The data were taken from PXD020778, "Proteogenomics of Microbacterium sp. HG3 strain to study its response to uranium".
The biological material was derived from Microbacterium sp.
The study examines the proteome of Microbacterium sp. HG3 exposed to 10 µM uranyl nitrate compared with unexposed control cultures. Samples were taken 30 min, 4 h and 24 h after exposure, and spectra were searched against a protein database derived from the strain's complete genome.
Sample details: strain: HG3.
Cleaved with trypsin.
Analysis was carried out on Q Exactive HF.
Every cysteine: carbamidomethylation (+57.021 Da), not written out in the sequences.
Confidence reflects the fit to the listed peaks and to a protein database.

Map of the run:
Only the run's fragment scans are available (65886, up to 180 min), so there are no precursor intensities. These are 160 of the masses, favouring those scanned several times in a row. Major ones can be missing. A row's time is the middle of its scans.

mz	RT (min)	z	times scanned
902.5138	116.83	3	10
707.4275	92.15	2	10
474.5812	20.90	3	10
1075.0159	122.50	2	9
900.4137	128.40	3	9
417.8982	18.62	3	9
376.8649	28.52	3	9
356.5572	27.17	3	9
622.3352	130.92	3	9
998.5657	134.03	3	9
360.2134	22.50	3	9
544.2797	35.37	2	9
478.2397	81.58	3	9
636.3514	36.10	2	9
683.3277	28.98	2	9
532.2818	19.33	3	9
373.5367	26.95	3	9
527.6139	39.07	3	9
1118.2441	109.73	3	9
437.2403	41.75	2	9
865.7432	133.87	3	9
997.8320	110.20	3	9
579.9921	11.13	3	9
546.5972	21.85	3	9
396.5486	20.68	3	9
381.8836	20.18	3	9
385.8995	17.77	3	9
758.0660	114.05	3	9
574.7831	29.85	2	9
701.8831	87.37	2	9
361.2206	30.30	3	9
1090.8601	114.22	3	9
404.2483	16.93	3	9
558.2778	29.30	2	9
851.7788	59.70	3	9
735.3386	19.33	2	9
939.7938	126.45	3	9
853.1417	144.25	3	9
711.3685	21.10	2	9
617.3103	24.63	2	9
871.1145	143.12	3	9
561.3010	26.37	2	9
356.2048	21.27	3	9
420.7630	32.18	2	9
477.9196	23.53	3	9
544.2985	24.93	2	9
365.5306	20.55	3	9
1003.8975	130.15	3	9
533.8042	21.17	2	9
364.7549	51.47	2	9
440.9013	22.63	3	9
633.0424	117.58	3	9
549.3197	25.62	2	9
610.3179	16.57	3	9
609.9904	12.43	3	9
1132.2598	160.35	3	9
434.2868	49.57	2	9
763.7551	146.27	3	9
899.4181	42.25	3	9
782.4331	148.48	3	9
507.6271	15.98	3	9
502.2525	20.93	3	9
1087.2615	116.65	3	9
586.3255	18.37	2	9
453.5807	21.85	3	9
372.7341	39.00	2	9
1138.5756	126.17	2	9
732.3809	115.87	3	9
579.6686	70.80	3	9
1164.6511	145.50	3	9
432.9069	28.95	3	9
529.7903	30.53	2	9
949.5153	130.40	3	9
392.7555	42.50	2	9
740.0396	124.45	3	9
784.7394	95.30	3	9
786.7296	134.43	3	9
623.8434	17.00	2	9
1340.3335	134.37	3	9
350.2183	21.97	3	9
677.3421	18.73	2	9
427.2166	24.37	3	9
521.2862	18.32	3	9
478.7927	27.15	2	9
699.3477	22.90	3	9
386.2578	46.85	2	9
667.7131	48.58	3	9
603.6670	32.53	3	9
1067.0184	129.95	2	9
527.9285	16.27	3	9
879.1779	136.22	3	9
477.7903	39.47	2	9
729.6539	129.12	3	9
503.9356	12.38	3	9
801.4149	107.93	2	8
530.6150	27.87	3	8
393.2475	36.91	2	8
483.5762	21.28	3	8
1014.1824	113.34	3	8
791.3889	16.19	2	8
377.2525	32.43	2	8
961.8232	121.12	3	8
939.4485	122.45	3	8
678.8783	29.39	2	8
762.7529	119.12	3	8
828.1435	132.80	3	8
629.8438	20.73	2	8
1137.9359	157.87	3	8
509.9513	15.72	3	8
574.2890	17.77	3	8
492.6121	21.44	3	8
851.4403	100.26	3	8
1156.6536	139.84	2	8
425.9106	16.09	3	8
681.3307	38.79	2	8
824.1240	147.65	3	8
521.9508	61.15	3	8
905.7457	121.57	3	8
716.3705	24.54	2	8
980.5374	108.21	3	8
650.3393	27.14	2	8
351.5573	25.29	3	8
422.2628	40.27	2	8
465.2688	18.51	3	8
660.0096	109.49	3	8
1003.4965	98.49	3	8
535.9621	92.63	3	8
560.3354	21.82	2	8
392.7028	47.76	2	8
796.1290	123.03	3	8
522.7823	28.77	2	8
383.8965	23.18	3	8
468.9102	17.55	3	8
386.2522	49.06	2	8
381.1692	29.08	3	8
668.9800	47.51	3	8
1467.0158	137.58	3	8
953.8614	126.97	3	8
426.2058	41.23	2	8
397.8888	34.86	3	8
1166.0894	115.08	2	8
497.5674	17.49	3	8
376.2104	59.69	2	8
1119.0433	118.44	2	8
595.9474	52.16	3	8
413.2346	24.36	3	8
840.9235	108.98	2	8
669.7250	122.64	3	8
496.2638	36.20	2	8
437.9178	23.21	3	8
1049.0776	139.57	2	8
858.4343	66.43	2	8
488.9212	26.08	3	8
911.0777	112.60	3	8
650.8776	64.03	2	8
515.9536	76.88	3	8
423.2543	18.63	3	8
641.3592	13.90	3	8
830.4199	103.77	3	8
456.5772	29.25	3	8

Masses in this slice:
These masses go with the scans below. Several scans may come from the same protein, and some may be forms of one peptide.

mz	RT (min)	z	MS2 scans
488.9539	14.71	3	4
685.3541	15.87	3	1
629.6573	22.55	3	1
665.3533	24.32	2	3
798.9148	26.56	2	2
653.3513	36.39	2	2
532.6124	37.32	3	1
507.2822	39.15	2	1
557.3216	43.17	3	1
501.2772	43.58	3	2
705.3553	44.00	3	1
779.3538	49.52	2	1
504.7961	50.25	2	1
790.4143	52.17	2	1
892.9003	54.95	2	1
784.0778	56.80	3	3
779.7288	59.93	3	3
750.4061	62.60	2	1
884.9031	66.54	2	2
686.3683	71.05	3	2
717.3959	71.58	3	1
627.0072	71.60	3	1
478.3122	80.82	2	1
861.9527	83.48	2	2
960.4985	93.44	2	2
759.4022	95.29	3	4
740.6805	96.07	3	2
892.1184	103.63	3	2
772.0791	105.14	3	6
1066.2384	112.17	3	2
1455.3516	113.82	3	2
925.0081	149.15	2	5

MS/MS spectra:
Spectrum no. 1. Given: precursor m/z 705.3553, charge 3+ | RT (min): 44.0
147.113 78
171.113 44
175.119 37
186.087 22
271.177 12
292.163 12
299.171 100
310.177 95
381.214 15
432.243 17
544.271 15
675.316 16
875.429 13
Annotation: 147.113 [y1] | 310.177 [y2] | 381.214 [y3] | 544.271 [y4] | 675.316 [y5] | 875.429 [y7] | 171.113 [b2] | 299.171 [b3] | 292.163 [y2-H2O] | 271.177 [a3] | 186.087 [int. GQ]
Top candidate: IGQLFGNRDHTTVMYAYK (90%)
Source protein: Chromosomal replication initiator protein DnaA (dnaA, A0ACD4B6B5, Microbacterium maritypicum)

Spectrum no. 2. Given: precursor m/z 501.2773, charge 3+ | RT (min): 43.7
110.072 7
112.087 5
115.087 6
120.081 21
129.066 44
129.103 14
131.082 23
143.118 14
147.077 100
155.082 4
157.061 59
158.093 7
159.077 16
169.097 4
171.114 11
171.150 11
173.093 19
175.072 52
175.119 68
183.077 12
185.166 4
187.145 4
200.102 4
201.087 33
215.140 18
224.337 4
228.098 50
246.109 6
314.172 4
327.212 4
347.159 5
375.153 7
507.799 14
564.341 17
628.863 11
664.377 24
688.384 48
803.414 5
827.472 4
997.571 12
Annotation: 175.119 [y1] | 688.384 [y6] | 507.799 [y9++] | 564.341 [y10++] | 628.863 [y11++] | 664.377 [y12++] | 175.072 [b2] | 246.109 [b3] | 375.153 [b4] | 158.093 [y1-NH3] | 997.571 [y9-NH3] | 157.061 [b2-H2O] | 228.098 [b3-H2O] | 147.077 [a2] | 347.159 [a4] | 131.082 [int. SA-CO] | 143.118 [int. LG-CO] | 159.077 [int. SA] | 169.097 [int. PA] | 171.114 [int. LG] | 173.093 [int. AE-CO] | 183.077 [int. AE-H2O] | 187.145 [int. TL-CO] | 201.087 [int. AE] | 215.140 [int. TL] | 314.172 [int. AEL] | 327.212 [int. GLR] | 112.087 [immonium R-NH3]
Top candidate: SSAELGLRPAMTLR (90%)
Source protein: Alanine racemase (alr_2, A0A4Y4B844, Microbacterium maritypicum)

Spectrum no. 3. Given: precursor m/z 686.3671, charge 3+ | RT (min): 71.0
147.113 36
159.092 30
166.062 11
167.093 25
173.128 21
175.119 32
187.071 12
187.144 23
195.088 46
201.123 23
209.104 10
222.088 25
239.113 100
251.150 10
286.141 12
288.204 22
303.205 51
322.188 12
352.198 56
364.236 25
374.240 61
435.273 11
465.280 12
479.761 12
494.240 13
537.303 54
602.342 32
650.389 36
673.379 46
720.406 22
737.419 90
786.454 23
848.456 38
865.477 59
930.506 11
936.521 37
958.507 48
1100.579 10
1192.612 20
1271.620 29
Annotation: 147.113 [y1] | 303.205 [y3] | 374.240 [y4] | 537.303 [y5] | 650.389 [y6] | 737.419 [y7] | 865.477 [y8] | 936.521 [y9] | 1271.620 [y12] | 239.113 [b2] | 352.198 [b3] | 465.280 [b4] | 602.342 [b5] | 673.379 [b6] | 786.454 [b7] | 958.507 [b9] | 479.761 [b9++] | 1192.612 [b11] | 848.456 [y8-NH3] | 173.128 [int. SL-CO] | 201.123 [int. SL] | 209.104 [int. HA] | 251.150 [int. HL] | 286.141 [int. IGD] | 322.188 [int. LHA] | 364.236 [int. HLL] | 435.273 [int. LLHA]
Top candidate: THLLHAIGDYAQSLYAGVK (99%)
Source protein: Chromosomal replication initiator protein DnaA (dnaA, A0ACD4B6B5, Microbacterium maritypicum)

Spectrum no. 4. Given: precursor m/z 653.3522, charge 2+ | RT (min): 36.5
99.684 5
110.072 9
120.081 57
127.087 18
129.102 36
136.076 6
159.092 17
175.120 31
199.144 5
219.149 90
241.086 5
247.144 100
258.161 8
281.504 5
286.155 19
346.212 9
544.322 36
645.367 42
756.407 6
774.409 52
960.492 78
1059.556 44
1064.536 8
Annotation: 175.120 [y1] | 544.322 [y5] | 645.367 [y6] | 774.409 [y7] | 960.492 [y8] | 1059.556 [y9] | 247.144 [b2] | 346.212 [b3] | 219.149 [a2] | 199.144 [int. VV] | 258.161 [int. VW-CO] | 286.155 [int. VW] | 120.081 [immonium F] | 159.092 [immonium W]
Top candidate: FVVWETPSGKR (99%)

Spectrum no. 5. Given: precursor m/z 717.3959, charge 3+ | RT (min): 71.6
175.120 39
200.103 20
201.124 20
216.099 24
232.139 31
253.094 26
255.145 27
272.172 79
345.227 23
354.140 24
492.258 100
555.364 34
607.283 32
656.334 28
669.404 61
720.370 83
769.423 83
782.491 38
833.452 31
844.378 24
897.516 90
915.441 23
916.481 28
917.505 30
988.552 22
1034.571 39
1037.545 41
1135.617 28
Annotation: 175.120 [y1] | 232.139 [y2] | 345.227 [y3] | 555.364 [y5] | 669.404 [y6] | 782.491 [y7] | 897.516 [y8] | 1034.571 [y9] | 1135.617 [y10] | 656.334 [b6] | 769.423 [b7] | 916.481 [b8] | 988.552 [b18++] | 201.124 [int. VT] | 253.094 [int. HD] | 354.140 [int. THD]
Top candidate: EREAAVLFVTHDINPILGR (99%)
Source protein: Metal ABC transporter ATP-binding protein (F6W70_00430, A0AAD3ZZ03, Microbacterium maritypicum)

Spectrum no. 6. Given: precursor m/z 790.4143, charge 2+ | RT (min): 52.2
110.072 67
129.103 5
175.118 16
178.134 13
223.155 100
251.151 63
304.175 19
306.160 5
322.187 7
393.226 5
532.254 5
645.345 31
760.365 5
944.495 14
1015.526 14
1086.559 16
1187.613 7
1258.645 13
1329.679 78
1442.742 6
Annotation: 175.118 [y1] | 306.160 [y2] | 532.254 [y4] | 645.345 [y5] | 760.365 [y6] | 944.495 [y8] | 1015.526 [y9] | 1086.559 [y10] | 1187.613 [y11] | 1258.645 [y12] | 1329.679 [y13] | 1442.742 [y14] | 251.151 [b2] | 322.187 [b3] | 393.226 [b4] | 304.175 [b3-H2O] | 223.155 [a2] | 110.072 [immonium H]
Top candidate: HIAATAAAIDLPEMR (99%)
Source protein: Alanine racemase (alr_2, A0A4Y4B844, Microbacterium maritypicum)

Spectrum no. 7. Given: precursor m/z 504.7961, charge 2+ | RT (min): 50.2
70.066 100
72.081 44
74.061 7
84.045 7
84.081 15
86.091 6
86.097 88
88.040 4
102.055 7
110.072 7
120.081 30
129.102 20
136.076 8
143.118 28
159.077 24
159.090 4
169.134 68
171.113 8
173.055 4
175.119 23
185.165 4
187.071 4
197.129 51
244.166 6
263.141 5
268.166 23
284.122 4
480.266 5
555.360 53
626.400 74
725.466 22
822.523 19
Annotation: 175.119 [y1] | 555.360 [y5] | 626.400 [y6] | 725.466 [y7] | 822.523 [y8] | 187.071 [b2] | 284.122 [b3] | 88.040 [a1] | 159.077 [a2] | 143.118 [int. VA-CO] | 169.134 [int. PV-CO] | 171.113 [int. VA] | 197.129 [int. PV] | 268.166 [int. APV] | 70.066 [immonium P] | 72.081 [immonium V] | 86.097 [immonium L/I]
Top candidate: DAPVAPLGIR (99%)

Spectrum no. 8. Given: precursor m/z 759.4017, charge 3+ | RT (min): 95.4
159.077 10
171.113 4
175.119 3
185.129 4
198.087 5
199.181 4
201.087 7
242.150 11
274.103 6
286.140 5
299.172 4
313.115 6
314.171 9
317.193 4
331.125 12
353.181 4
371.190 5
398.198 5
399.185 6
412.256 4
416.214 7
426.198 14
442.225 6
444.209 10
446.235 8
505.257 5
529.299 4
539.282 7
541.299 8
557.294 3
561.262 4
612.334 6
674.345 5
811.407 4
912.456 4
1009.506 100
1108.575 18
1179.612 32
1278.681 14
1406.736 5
Annotation: 175.119 [y1] | 317.193 [y3] | 446.235 [y4] | 561.262 [y5] | 674.345 [y6] | 811.407 [y7] | 912.456 [y8] | 1009.506 [y9] | 505.257 [y9++] | 1108.575 [y10] | 1179.612 [y11] | 1278.681 [y12] | 1406.736 [y13] | 159.077 [b2] | 331.125 [b4] | 444.209 [b5] | 557.294 [b6] | 198.087 [b3-H2O] | 313.115 [b4-H2O] | 426.198 [b5-H2O] | 539.282 [b6-H2O] | 416.214 [a5] | 529.299 [a6] | 171.113 [int. VA] | 185.129 [int. LA] | 201.087 [int. AE] | 242.150 [int. LQ] | 274.103 [int. TGD] | 286.140 [int. GDL] | 299.172 [int. QVA] | 314.171 [int. LAE] | 353.181 [int. ELQ-H2O] | 371.190 [int. ELQ] | 412.256 [int. LQVA]
Top candidate: GTGDLLAELQVAVPTHLDEAAR (99%)

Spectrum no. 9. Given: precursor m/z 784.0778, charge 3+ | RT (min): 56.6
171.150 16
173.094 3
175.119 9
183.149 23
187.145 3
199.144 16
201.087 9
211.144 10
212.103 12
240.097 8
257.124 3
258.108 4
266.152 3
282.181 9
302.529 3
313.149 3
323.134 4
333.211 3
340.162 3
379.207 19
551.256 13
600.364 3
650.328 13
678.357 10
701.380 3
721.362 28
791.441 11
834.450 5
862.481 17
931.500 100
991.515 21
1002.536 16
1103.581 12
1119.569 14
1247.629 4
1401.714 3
Annotation: 175.119 [y1] | 379.207 [y3] | 551.256 [y5] | 650.328 [y6] | 721.362 [y7] | 834.450 [y8] | 931.500 [y9] | 1002.536 [y10] | 1103.581 [y11] | 199.144 [b2] | 678.357 [b6] | 791.441 [b7] | 862.481 [b8] | 991.515 [b9] | 1119.569 [b10] | 1247.629 [b11] | 266.152 [b5-H2O++] | 1401.714 [b13-H2O] | 171.150 [a2] | 173.094 [int. TA] | 183.149 [int. PI-CO] | 201.087 [int. AE] | 211.144 [int. PI] | 240.097 [int. EQ-H2O] | 257.124 [int. QQ] | 258.108 [int. EQ] | 282.181 [int. API]
Top candidate: VVVNHELAEQQTAPIAVGDFGR (99%)
Source protein: Chromosomal replication initiator protein DnaA (dnaA, A0ACD4B6B5, Microbacterium maritypicum)

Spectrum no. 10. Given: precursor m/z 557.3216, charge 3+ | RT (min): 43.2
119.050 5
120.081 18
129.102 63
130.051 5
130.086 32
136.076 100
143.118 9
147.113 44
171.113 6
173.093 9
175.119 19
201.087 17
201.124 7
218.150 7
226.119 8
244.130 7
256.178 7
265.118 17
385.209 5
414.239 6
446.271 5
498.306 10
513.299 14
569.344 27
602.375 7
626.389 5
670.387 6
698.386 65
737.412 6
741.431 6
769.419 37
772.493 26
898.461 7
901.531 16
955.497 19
Annotation: 147.113 [y1] | 772.493 [y7] | 901.531 [y8] | 256.178 [b2] | 498.306 [b4] | 569.344 [b5] | 698.386 [b6] | 769.419 [b7] | 385.209 [b7++] | 898.461 [b8] | 955.497 [b9] | 129.102 [y1-H2O] | 130.086 [y1-NH3] | 670.387 [a6] | 741.431 [a7] | 143.118 [int. GL-CO] | 171.113 [int. GL] | 173.093 [int. EA-CO] | 201.087 [int. EA] | 244.130 [int. DK]
Top candidate: VRLEAEAEGLDKVIK (99%)
Source protein: 3-isopropylmalate dehydratase large subunit (leuC, A0ACD4B1P6, Microbacterium maritypicum)

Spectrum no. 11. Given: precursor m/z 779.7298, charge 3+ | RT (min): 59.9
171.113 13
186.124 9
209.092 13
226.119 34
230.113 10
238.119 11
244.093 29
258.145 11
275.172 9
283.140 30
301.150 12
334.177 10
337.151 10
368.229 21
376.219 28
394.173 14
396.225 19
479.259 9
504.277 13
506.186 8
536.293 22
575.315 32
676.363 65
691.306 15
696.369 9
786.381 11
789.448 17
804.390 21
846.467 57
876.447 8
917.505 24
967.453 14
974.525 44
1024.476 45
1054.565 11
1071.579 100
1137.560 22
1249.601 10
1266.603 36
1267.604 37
Annotation: 275.172 [y2] | 376.219 [y3] | 504.277 [y4] | 575.315 [y5] | 676.363 [y6] | 789.448 [y7] | 846.467 [y8] | 917.505 [y9] | 974.525 [y10] | 1071.579 [y11] | 536.293 [y11++] | 244.093 [b3] | 506.186 [b5] | 691.306 [b7] | 804.390 [b8] | 967.453 [b9] | 1024.476 [b10] | 1137.560 [b11] | 1266.603 [b12] | 258.145 [y2-NH3] | 479.259 [y10-NH3++] | 337.151 [b7-H2O++] | 786.381 [b8-H2O] | 171.113 [int. GI] | 186.124 [int. GK] | 226.119 [int. PGA] | 230.113 [int. QT] | 283.140 [int. PGAG] | 301.150 [int. DGK] | 334.177 [int. IYG] | 396.225 [int. PGAGL] | 1267.604 [b12 isotope]
Top candidate: GGEFDGKIYGIEPGAGLTAQTQK (99%)

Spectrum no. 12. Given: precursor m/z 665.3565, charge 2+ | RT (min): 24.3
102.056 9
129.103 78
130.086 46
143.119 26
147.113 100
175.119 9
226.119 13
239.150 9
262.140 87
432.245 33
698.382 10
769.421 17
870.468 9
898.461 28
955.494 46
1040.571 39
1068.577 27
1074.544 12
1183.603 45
Compared with scan 10, the neutral mass is about 340.24 Da lighter. The peaks in common include that scan's b6, b7, b8, b9 and y1. Shifted by that mass: scan 10's y7 to 432.245 (y4 here).
Annotation: 147.113 [y1] | 262.140 [y2] | 432.245 [y4] | 1074.544 [y10] | 698.382 [b6] | 769.421 [b7] | 898.461 [b8] | 955.494 [b9] | 1068.577 [b10] | 1183.603 [b11] | 129.103 [y1-H2O] | 130.086 [y1-NH3] | 239.150 [b2-NH3] | 870.468 [a8] | 1040.571 [a10] | 102.056 [immonium E]
Top candidate: VRLEAEAEGLDK (99%)
Source protein: 3-isopropylmalate dehydratase large subunit (leuC, A0ACD4B1P6, Microbacterium maritypicum)

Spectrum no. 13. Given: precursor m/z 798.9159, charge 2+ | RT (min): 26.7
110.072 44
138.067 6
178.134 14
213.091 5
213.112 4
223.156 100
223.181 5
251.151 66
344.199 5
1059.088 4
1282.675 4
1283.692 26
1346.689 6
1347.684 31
Annotation: 251.151 [b2] | 223.156 [a2] | 110.072 [immonium H]
Top candidate: HIAATAAAIDLPEM(+15.99)R via the M+1 peak (55%)
Source protein: Alanine racemase (alr_2, A0A4Y4B844, Microbacterium maritypicum), if the peptide is right

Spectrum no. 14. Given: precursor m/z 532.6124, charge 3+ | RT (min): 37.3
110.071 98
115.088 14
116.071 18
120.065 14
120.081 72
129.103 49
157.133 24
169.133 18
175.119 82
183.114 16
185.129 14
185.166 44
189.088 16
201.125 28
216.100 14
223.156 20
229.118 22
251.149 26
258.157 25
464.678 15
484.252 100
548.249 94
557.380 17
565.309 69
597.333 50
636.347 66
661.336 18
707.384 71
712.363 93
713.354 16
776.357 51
Compared with scan 6, the neutral mass is about 16.00 Da heavier. Shared peaks include scan 6's b2 and y1. Shifted by that mass: that scan's y4 to 548.249, y5 to 661.336, y6 to 776.357.
Annotation: 175.119 [y1] | 548.249 [y4] | 661.336 [y5] | 776.357 [y6] | 251.149 [b2] | 565.309 [b6] | 636.347 [b7] | 707.384 [b8] | 258.157 [y2-CH4SO] | 484.252 [y4-CH4SO] | 597.333 [y5-CH4SO] | 712.363 [y6-CH4SO] | 223.156 [a2] | 157.133 [int. IA-CO] | 185.129 [int. IA] | 201.125 [int. ID-CO] | 229.118 [int. ID] | 110.071 [immonium H]
Top candidate: HIAATAAAIDLPEM(+15.99)R (99%)
Source protein: Alanine racemase (alr_2, A0A4Y4B844, Microbacterium maritypicum)

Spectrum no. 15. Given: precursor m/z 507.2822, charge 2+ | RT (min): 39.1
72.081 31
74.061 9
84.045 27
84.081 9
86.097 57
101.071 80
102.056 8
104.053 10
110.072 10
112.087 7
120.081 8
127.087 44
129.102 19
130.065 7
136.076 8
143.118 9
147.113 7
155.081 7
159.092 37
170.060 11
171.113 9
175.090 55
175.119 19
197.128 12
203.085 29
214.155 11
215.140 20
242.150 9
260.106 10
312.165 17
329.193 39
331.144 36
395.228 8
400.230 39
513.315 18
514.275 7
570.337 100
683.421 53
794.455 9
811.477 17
Annotation: 175.119 [y1] | 329.193 [y3] | 400.230 [y4] | 513.315 [y5] | 570.337 [y6] | 683.421 [y7] | 811.477 [y8] | 203.085 [b2] | 331.144 [b3] | 312.165 [y3-NH3] | 794.455 [y8-NH3] | 175.090 [a2] | 127.087 [int. PG-CO] | 143.118 [int. LG-CO] | 155.081 [int. PG] | 171.113 [int. LG] | 214.155 [int. QL-CO] | 242.150 [int. QL] | 260.106 [int. MQ] | 84.045 [immonium Q-NH3] | 86.097 [immonium L/I] | 101.071 [immonium Q] | 104.053 [immonium M] | 112.087 [immonium R-NH3]
Top candidate: AMQLGLAPGR (99%)
Source protein: Protein phosphatase 2C domain-containing protein (NMQ05_00160, A0ACD4B6I0, Microbacterium maritypicum)

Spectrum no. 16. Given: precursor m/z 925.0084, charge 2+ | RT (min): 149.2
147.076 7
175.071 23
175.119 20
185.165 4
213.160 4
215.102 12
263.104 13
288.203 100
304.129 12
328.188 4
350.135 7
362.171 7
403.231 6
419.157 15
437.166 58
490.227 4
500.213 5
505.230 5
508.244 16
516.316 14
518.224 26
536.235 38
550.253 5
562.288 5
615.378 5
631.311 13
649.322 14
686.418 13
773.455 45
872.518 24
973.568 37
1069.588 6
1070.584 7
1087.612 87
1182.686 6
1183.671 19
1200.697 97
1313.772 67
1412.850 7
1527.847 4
Annotation: 175.119 [y1] | 288.203 [y2] | 403.231 [y3] | 516.316 [y4] | 615.378 [y5] | 686.418 [y6] | 773.455 [y7] | 872.518 [y8] | 973.568 [y9] | 1087.612 [y10] | 1200.697 [y11] | 1313.772 [y12] | 1412.850 [y13] | 175.071 [b2] | 437.166 [b4] | 536.235 [b5] | 649.322 [b6] | 1069.588 [y10-H2O] | 1070.584 [y10-NH3] | 1182.686 [y11-H2O] | 1183.671 [y11-NH3] | 304.129 [b3-H2O] | 419.157 [b4-H2O] | 518.224 [b5-H2O] | 631.311 [b6-H2O] | 147.076 [a2] | 508.244 [a5] | 185.165 [int. VI-CO] | 213.160 [int. VI] | 215.102 [int. DV] | 263.104 [int. FD] | 328.188 [int. DVI] | 350.135 [int. SFD] | 362.171 [int. FDV]
Top candidate: SSFDVILNTVSAVIDLR (99%)
Source protein: NAD(P)-dependent alcohol dehydrogenase (NMQ05_02430, A0ACD4B7N1, Microbacterium maritypicum)

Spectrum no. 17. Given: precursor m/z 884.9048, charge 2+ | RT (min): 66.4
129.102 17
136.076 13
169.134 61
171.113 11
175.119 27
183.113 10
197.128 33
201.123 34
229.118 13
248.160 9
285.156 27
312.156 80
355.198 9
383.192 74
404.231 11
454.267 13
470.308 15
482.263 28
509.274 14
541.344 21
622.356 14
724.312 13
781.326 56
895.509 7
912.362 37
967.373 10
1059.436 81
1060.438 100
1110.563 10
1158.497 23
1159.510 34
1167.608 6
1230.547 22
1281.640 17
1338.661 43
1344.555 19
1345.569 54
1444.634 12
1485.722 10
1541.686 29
Annotation: 175.119 [y1] | 724.312 [y6] | 781.326 [y7] | 912.362 [y8] | 1059.436 [y9] | 1158.497 [y10] | 1344.555 [y12] | 229.118 [b2] | 201.123 [a2] | 312.156 [int. PVD] | 383.192 [int. PVDA] | 482.263 [int. PVDAV] | 1060.438 [y9 isotope]
Top candidate: EVPVDAVFMGSCTNSR (65%); DIPVDAVFMGSCTNSR (35%)
Source protein: 3-isopropylmalate dehydratase large subunit (leuC, A0ACD4B1P6, Microbacterium maritypicum), if the peptide is right
Likely co-fragmented peptide: IGNFGGGGGGTSSVLNFTK/2 at m/z 885.45, with 171.113 [b2] | 248.160 [y2] | 285.156 [b3] | 509.274 [y4] | 622.356 [y5] | 1167.608 [y12] | 1281.640 [y14] | 1338.661 [y15]

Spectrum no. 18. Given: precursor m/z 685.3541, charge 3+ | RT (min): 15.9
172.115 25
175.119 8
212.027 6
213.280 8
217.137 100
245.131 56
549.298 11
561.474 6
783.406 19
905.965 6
Annotation: 175.119 [y1] | 549.298 [y5] | 783.406 [y7] | 245.131 [b2] | 217.137 [a2]
Top candidate: MLIEAGRPSTGSAPHSSVTR (60%)

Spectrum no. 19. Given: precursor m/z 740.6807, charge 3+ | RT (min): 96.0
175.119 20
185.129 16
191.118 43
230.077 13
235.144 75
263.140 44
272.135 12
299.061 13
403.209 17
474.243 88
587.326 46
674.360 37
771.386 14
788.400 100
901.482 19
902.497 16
Annotation: 175.119 [y1] | 403.209 [y3] | 474.243 [y4] | 587.326 [y5] | 674.360 [y6] | 788.400 [y7] | 901.482 [y8] | 263.140 [b2] | 272.135 [y2-NH3] | 771.386 [y7-NH3] | 235.144 [a2] | 185.129 [int. IA] | 230.077 [int. ND]
Top candidate: YVSSEEFTNDFINSIANNR (90%)
Source protein: Chromosomal replication initiator protein DnaA (dnaA, A0ACD4B6B5, Microbacterium maritypicum)

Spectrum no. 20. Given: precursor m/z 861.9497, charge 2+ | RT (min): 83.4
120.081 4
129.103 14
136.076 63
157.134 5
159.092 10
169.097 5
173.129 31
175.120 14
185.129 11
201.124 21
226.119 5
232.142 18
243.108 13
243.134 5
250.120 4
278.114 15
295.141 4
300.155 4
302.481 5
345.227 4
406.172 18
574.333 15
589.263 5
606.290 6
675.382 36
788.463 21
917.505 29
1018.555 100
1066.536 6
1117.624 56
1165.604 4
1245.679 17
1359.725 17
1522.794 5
Annotation: 175.120 [y1] | 232.142 [y2] | 345.227 [y3] | 574.333 [y5] | 675.382 [y6] | 788.463 [y7] | 917.505 [y8] | 1018.555 [y9] | 1117.624 [y10] | 1245.679 [y11] | 1359.725 [y12] | 1522.794 [y13] | 201.124 [b2] | 606.290 [b5] | 589.263 [b5-NH3] | 173.129 [a2] | 243.108 [int. NQ] | 243.134 [int. EI] | 250.120 [int. YN-CO] | 278.114 [int. YN] | 406.172 [int. YNQ] | 136.076 [immonium Y]
Top candidate: SIYNQVTEITTQLGR (90%)
Source protein: Chromosomal replication initiator protein DnaA (dnaA, A0ACD4B6B5, Microbacterium maritypicum)

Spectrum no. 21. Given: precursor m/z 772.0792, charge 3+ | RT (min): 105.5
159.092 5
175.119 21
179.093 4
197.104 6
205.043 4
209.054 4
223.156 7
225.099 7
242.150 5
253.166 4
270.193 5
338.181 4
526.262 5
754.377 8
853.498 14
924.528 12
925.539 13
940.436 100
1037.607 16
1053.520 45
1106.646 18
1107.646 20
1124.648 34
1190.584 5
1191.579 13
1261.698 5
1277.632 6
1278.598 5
Annotation: 175.119 [y1] | 338.181 [y2] | 526.262 [y4] | 754.377 [y6] | 940.436 [y8] | 1053.520 [y9] | 1190.584 [y10] | 1277.632 [y11] | 270.193 [b2] | 853.498 [b7] | 924.528 [b8] | 1037.607 [b9] | 1124.648 [b10] | 1261.698 [b11] | 253.166 [b2-NH3] | 1106.646 [b10-H2O] | 197.104 [int. SH-CO] | 225.099 [int. SH] | 925.539 [b8 isotope] | 1107.646 [b10-H2O isotope]
Top candidate: LRLPIMEALSHIGEEVTSYR (99%)
Source protein: Chromosomal replication initiator protein DnaA (dnaA, A0ACD4B6B5, Microbacterium maritypicum)

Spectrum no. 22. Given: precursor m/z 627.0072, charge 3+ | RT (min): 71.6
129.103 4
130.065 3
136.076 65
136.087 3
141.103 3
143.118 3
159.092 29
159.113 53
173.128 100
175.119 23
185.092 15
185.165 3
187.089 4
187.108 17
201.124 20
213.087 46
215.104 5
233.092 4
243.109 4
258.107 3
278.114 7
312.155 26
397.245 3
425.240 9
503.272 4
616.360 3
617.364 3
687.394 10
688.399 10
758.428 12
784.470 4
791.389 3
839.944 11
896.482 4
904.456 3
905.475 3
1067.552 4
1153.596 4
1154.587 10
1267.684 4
Annotation: 175.119 [y1] | 758.428 [y13++] | 839.944 [y14++] | 896.482 [y15++] | 201.124 [b2] | 173.128 [a2] | 243.109 [int. NQ] | 278.114 [int. YN] | 136.076 [immonium Y]
Top candidate: SIYNQVTEITTQLGRR (60%)
Source protein: Chromosomal replication initiator protein DnaA (dnaA, A0ACD4B6B5, Microbacterium maritypicum), if the peptide is right

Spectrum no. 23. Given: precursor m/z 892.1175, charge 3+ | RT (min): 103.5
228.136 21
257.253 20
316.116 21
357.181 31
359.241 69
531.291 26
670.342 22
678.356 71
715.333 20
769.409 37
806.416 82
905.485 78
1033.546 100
Annotation: 359.241 [y3] | 531.291 [y5] | 678.356 [y6] | 806.416 [y7] | 905.485 [y8] | 1033.546 [y9] | 670.342 [b6] | 769.409 [b7] | 228.136 [int. QV] | 316.116 [int. AED]
Top candidate: IAEDLQVITQEGDEVQVQFGDLAR via the M+1 peak (90%)

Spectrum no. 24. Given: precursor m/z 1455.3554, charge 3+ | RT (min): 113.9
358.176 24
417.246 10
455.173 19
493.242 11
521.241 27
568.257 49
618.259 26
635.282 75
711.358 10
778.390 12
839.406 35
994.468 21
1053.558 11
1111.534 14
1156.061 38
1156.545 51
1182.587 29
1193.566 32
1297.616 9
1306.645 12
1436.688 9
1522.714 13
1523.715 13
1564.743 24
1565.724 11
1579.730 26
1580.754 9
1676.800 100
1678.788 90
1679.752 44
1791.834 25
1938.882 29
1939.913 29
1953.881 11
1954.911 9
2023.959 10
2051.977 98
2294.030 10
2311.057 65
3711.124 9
Annotation: 417.246 [y3] | 711.358 [y5] | 839.406 [y6] | 1053.558 [y8] | 1182.587 [y9] | 1297.616 [y10] | 1522.714 [y12] | 1579.730 [y13] | 1676.800 [y14] | 1953.881 [y16] | 2311.057 [y19] | 1156.061 [y19++] | 2023.959 [y34++] | 455.173 [b4] | 568.257 [b5] | 778.390 [b7] | 2294.030 [y19-NH3] | 358.176 [int. PPY] | 521.241 [int. PPYY] | 635.282 [int. PPYYN] | 1523.715 [y12 isotope]
Top candidate: DAMHIPISDAQLEENP(+15.99)YLPPYYNPGPQDETIQYMLER (75%); DAMHIP(+15.99)ISDAQLEENPYLPPYYNPGPQDETIQYMLER (5%)

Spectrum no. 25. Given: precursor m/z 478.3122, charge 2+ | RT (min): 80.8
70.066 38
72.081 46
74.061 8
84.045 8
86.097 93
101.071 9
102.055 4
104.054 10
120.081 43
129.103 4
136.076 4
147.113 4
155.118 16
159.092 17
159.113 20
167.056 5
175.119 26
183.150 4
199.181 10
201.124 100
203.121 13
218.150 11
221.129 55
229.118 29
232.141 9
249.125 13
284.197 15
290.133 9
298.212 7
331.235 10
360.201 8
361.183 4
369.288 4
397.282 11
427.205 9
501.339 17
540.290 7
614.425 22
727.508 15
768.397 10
Annotation: 147.113 [y1] | 218.150 [y2] | 331.235 [y3] | 501.339 [y5] | 614.425 [y6] | 727.508 [y7] | 229.118 [b2] | 129.103 [y1-H2O] | 201.124 [a2] | 284.197 [int. LAV] | 298.212 [int. ILA] | 397.282 [int. ILAV] | 72.081 [immonium V] | 86.097 [immonium L/I]
Top candidate: DIILAVIAK (99%)
Source protein: 3-isopropylmalate dehydratase large subunit (leuC, A0ACD4B1P6, Microbacterium maritypicum)

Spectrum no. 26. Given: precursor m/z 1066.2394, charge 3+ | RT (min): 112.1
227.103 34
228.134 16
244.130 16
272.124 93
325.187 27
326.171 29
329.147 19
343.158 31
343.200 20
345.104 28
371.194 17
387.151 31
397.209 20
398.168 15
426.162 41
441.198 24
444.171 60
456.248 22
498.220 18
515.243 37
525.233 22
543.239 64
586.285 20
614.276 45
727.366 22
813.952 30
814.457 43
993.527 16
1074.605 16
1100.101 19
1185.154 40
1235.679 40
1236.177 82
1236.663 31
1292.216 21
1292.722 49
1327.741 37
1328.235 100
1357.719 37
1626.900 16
Annotation: 1074.605 [y10] | 1357.719 [y13] | 1626.900 [y15] | 813.952 [y15++] | 1100.101 [y21++] | 1185.154 [y23++] | 1235.679 [y24++] | 1292.216 [y25++] | 1327.741 [y26++] | 272.124 [b3] | 387.151 [b4] | 444.171 [b5] | 543.239 [b6] | 614.276 [b7] | 727.366 [b8] | 426.162 [b5-H2O] | 525.233 [b6-H2O] | 244.130 [a3] | 515.243 [a6] | 586.285 [a7] | 228.134 [int. GVA] | 343.158 [int. DGVA] | 343.200 [int. ALTG] | 371.194 [int. VDGV] | 814.457 [y15++ isotope] | 1236.177 [y24++ isotope] | 1292.722 [y25++ isotope] | 1328.235 [y26++ isotope]
Top candidate: GDVDGVALTGITLATADLRPGEAFVAIQGVNR (90%)

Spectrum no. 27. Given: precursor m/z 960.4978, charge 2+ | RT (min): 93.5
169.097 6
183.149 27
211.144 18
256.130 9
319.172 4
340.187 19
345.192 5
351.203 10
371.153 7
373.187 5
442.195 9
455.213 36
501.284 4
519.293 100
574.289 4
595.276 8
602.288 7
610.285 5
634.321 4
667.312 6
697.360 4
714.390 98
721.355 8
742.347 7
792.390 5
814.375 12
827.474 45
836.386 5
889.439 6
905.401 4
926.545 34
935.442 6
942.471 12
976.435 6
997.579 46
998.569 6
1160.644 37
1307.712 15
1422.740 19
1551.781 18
Annotation: 319.172 [y3] | 714.390 [y8] | 827.474 [y9] | 926.545 [y10] | 997.579 [y11] | 1160.644 [y12] | 1307.712 [y13] | 1422.740 [y14] | 1551.781 [y15] | 256.130 [b3] | 697.360 [y8-NH3] | 351.203 [b4-H2O] | 595.276 [b6-H2O] | 742.347 [b7-H2O] | 905.401 [b8-H2O] | 976.435 [b9-H2O] | 169.097 [int. AP] | 183.149 [int. PI-CO] | 211.144 [int. PI] | 340.187 [int. PIE] | 455.213 [int. PIEN(+0.98)]
Top candidate: SAPIEN(+0.98)FYAVIPAGGIGSR (99%)

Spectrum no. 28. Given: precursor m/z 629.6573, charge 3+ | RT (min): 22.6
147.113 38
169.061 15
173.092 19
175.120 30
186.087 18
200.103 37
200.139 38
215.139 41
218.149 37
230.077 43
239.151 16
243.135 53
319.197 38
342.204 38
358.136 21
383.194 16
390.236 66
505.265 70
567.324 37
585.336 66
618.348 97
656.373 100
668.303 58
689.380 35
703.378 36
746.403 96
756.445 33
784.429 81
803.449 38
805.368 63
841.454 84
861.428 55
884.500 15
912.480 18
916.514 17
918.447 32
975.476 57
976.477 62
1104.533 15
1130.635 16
Annotation: 147.113 [y1] | 218.149 [y2] | 319.197 [y3] | 390.236 [y4] | 505.265 [y5] | 618.348 [y6] | 689.380 [y7] | 746.403 [y8] | 861.428 [y9] | 975.476 [y10] | 585.336 [b5] | 656.373 [b6] | 784.429 [b7] | 841.454 [b8] | 912.480 [b9] | 200.139 [y2-H2O] | 239.151 [b2-NH3] | 567.324 [b5-H2O] | 884.500 [a9] | 173.092 [int. TA] | 186.087 [int. QG] | 200.103 [int. AQ] | 215.139 [int. LT] | 230.077 [int. ND] | 358.136 [int. GAND] | 976.477 [y10 isotope]
Top candidate: VRDLTAQGANDGALDATAK (99%)

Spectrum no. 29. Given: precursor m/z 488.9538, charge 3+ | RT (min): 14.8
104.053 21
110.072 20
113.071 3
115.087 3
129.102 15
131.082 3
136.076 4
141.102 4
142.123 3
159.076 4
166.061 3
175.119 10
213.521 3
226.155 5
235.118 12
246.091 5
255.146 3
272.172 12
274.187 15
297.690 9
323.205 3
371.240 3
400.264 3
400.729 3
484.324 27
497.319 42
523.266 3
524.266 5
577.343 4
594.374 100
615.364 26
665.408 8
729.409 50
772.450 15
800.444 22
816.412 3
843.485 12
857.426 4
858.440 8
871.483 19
Annotation: 175.119 [y1] | 272.172 [y2] | 400.264 [y3] | 497.319 [y4] | 594.374 [y5] | 297.690 [y5++] | 665.408 [y6] | 371.240 [b3] | 484.324 [b4] | 615.364 [b5] | 729.409 [b6] | 800.444 [b7] | 400.729 [b7++] | 871.483 [b8] | 255.146 [y2-NH3] | 577.343 [y5-NH3] | 772.450 [a7] | 843.485 [a8] | 226.155 [int. PK] | 246.091 [int. MN] | 323.205 [int. PPK] | 104.053 [immonium M]
Top candidate: RTLLMNAAPPKPR (99%)
Source protein: DNA topoisomerase (ATP-hydrolyzing) (F6W70_08890, A0AAD3ZZX7, Microbacterium maritypicum)

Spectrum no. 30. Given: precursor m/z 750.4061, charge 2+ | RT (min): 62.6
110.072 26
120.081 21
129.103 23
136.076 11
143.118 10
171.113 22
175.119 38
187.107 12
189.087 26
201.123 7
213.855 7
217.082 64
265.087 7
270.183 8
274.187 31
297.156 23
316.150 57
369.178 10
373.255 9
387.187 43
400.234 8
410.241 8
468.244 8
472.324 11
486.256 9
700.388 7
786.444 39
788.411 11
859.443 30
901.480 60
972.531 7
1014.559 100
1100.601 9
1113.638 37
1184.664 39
Annotation: 175.119 [y1] | 274.187 [y2] | 373.255 [y3] | 472.324 [y4] | 786.444 [y7] | 901.480 [y8] | 1014.559 [y9] | 1113.638 [y10] | 1184.664 [y11] | 217.082 [b2] | 316.150 [b3] | 387.187 [b4] | 486.256 [b5] | 369.178 [b4-H2O] | 468.244 [b5-H2O] | 189.087 [a2] | 143.118 [int. VA-CO] | 171.113 [int. VA] | 270.183 [int. VAV]
Top candidate: SEVAVLDAQDVVVR (99%)

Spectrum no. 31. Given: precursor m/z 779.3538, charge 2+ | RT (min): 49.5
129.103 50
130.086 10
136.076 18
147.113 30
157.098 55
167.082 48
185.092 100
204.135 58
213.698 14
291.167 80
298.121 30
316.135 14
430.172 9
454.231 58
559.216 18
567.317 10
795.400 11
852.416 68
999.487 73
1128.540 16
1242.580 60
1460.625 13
Annotation: 147.113 [y1] | 204.135 [y2] | 291.167 [y3] | 454.231 [y4] | 567.317 [y5] | 795.400 [y7] | 852.416 [y8] | 999.487 [y9] | 1128.540 [y10] | 1242.580 [y11] | 1460.625 [y13] | 185.092 [b2] | 316.135 [b3] | 430.172 [b4] | 559.216 [b5] | 129.103 [y1-H2O] | 130.086 [y1-NH3] | 167.082 [b2-H2O] | 298.121 [b3-H2O] | 157.098 [a2] | 136.076 [immonium Y]
Top candidate: PSMNEFGNNLYSGK (99%)
Source protein: Protein-export membrane protein SecF (secF, A0AAD3ZZW4, Microbacterium maritypicum)

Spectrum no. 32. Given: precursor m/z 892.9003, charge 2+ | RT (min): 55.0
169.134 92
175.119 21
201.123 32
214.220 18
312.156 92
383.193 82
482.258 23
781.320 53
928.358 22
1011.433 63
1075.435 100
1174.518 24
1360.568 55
Annotation: 175.119 [y1] | 781.320 [y7] | 928.358 [y8] | 1075.435 [y9] | 1174.518 [y10] | 1360.568 [y12] | 1011.433 [y9-CH4SO] | 201.123 [a2] | 312.156 [int. PVD] | 383.193 [int. PVDA]
Top candidate: EVPVDAVFM(+15.99)GSCTNSR (80%); DIPVDAVFM(+15.99)GSCTNSR (10%)
Source protein: 3-isopropylmalate dehydratase large subunit (leuC, A0ACD4B1P6, Microbacterium maritypicum), if the peptide is right

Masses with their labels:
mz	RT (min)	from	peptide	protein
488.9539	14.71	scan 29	RTLLMNAAPPKPR	DNA topoisomerase (ATP-hydrolyzing) (A0AAD3ZZX7)
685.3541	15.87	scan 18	MLIEAGRPSTGSAPHSSVTR (uncertain)	-
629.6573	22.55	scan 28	VRDLTAQGANDGALDATAK	-
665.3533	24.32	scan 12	VRLEAEAEGLDK	leuC
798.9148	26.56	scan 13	HIAATAAAIDLPEM(+15.99)R via the M+1 peak (uncertain)	Alanine racemase (A0A4Y4B844), if the peptide is right
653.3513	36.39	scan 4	FVVWETPSGKR	-
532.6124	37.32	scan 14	HIAATAAAIDLPEM(+15.99)R	Alanine racemase (A0A4Y4B844)
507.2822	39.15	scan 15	AMQLGLAPGR	Protein phosphatase 2C domain-containing protein (A0ACD4B6I0)
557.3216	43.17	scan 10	VRLEAEAEGLDKVIK	leuC
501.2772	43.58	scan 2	SSAELGLRPAMTLR	Alanine racemase (A0A4Y4B844)
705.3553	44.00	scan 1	IGQLFGNRDHTTVMYAYK	dnaA
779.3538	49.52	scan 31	PSMNEFGNNLYSGK	secF
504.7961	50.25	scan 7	DAPVAPLGIR	-
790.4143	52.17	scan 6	HIAATAAAIDLPEMR	Alanine racemase (A0A4Y4B844)
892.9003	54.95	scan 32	EVPVDAVFM(+15.99)GSCTNSR (uncertain)	leuC, if the peptide is right
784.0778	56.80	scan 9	VVVNHELAEQQTAPIAVGDFGR	dnaA
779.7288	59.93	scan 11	GGEFDGKIYGIEPGAGLTAQTQK	-
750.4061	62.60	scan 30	SEVAVLDAQDVVVR	-
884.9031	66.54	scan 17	EVPVDAVFMGSCTNSR (uncertain)	leuC, if the peptide is right
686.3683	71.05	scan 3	THLLHAIGDYAQSLYAGVK	dnaA
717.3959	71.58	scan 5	EREAAVLFVTHDINPILGR	Metal ABC transporter ATP-binding protein (A0AAD3ZZ03)
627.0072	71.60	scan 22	SIYNQVTEITTQLGRR (uncertain)	dnaA, if the peptide is right
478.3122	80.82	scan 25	DIILAVIAK	leuC
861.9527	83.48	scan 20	SIYNQVTEITTQLGR	dnaA
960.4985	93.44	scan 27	SAPIEN(+0.98)FYAVIPAGGIGSR	-
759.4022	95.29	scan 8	GTGDLLAELQVAVPTHLDEAAR	-
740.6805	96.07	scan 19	YVSSEEFTNDFINSIANNR	dnaA
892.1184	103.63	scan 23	IAEDLQVITQEGDEVQVQFGDLAR via the M+1 peak	-
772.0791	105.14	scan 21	LRLPIMEALSHIGEEVTSYR	dnaA
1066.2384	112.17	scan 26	GDVDGVALTGITLATADLRPGEAFVAIQGVNR	-
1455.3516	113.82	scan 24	DAMHIPISDAQLEENP(+15.99)YLPPYYNPGPQDETIQYMLER (site uncertain)	-
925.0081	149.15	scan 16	SSFDVILNTVSAVIDLR	NAD(P)-dependent alcohol dehydrogenase (A0ACD4B7N1)

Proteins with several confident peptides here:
- Scans 1, 3, 9, 19, 20 and 21: 6 peptides of Chromosomal replication initiator protein DnaA (dnaA, A0ACD4B6B5, Microbacterium maritypicum). These scans cover residues 63-104, 173-191, 194-212, 420-437 and 448-462 of its 463 residues. Scan 22 may belong here too.
- Scans 2, 6 and 14: 2 peptides of Alanine racemase (alr_2, A0A4Y4B844, Microbacterium maritypicum). These scans cover residues 198-212 and 232-245 of its 368 residues. Scan 13 may belong here too.
- Scans 10, 12 and 25: 3 peptides of 3-isopropylmalate dehydratase large subunit (leuC, A0ACD4B1P6, Microbacterium maritypicum). These scans cover residues 194-202 and 394-408 of its 481 residues. Scans 17 and 32 may belong here too.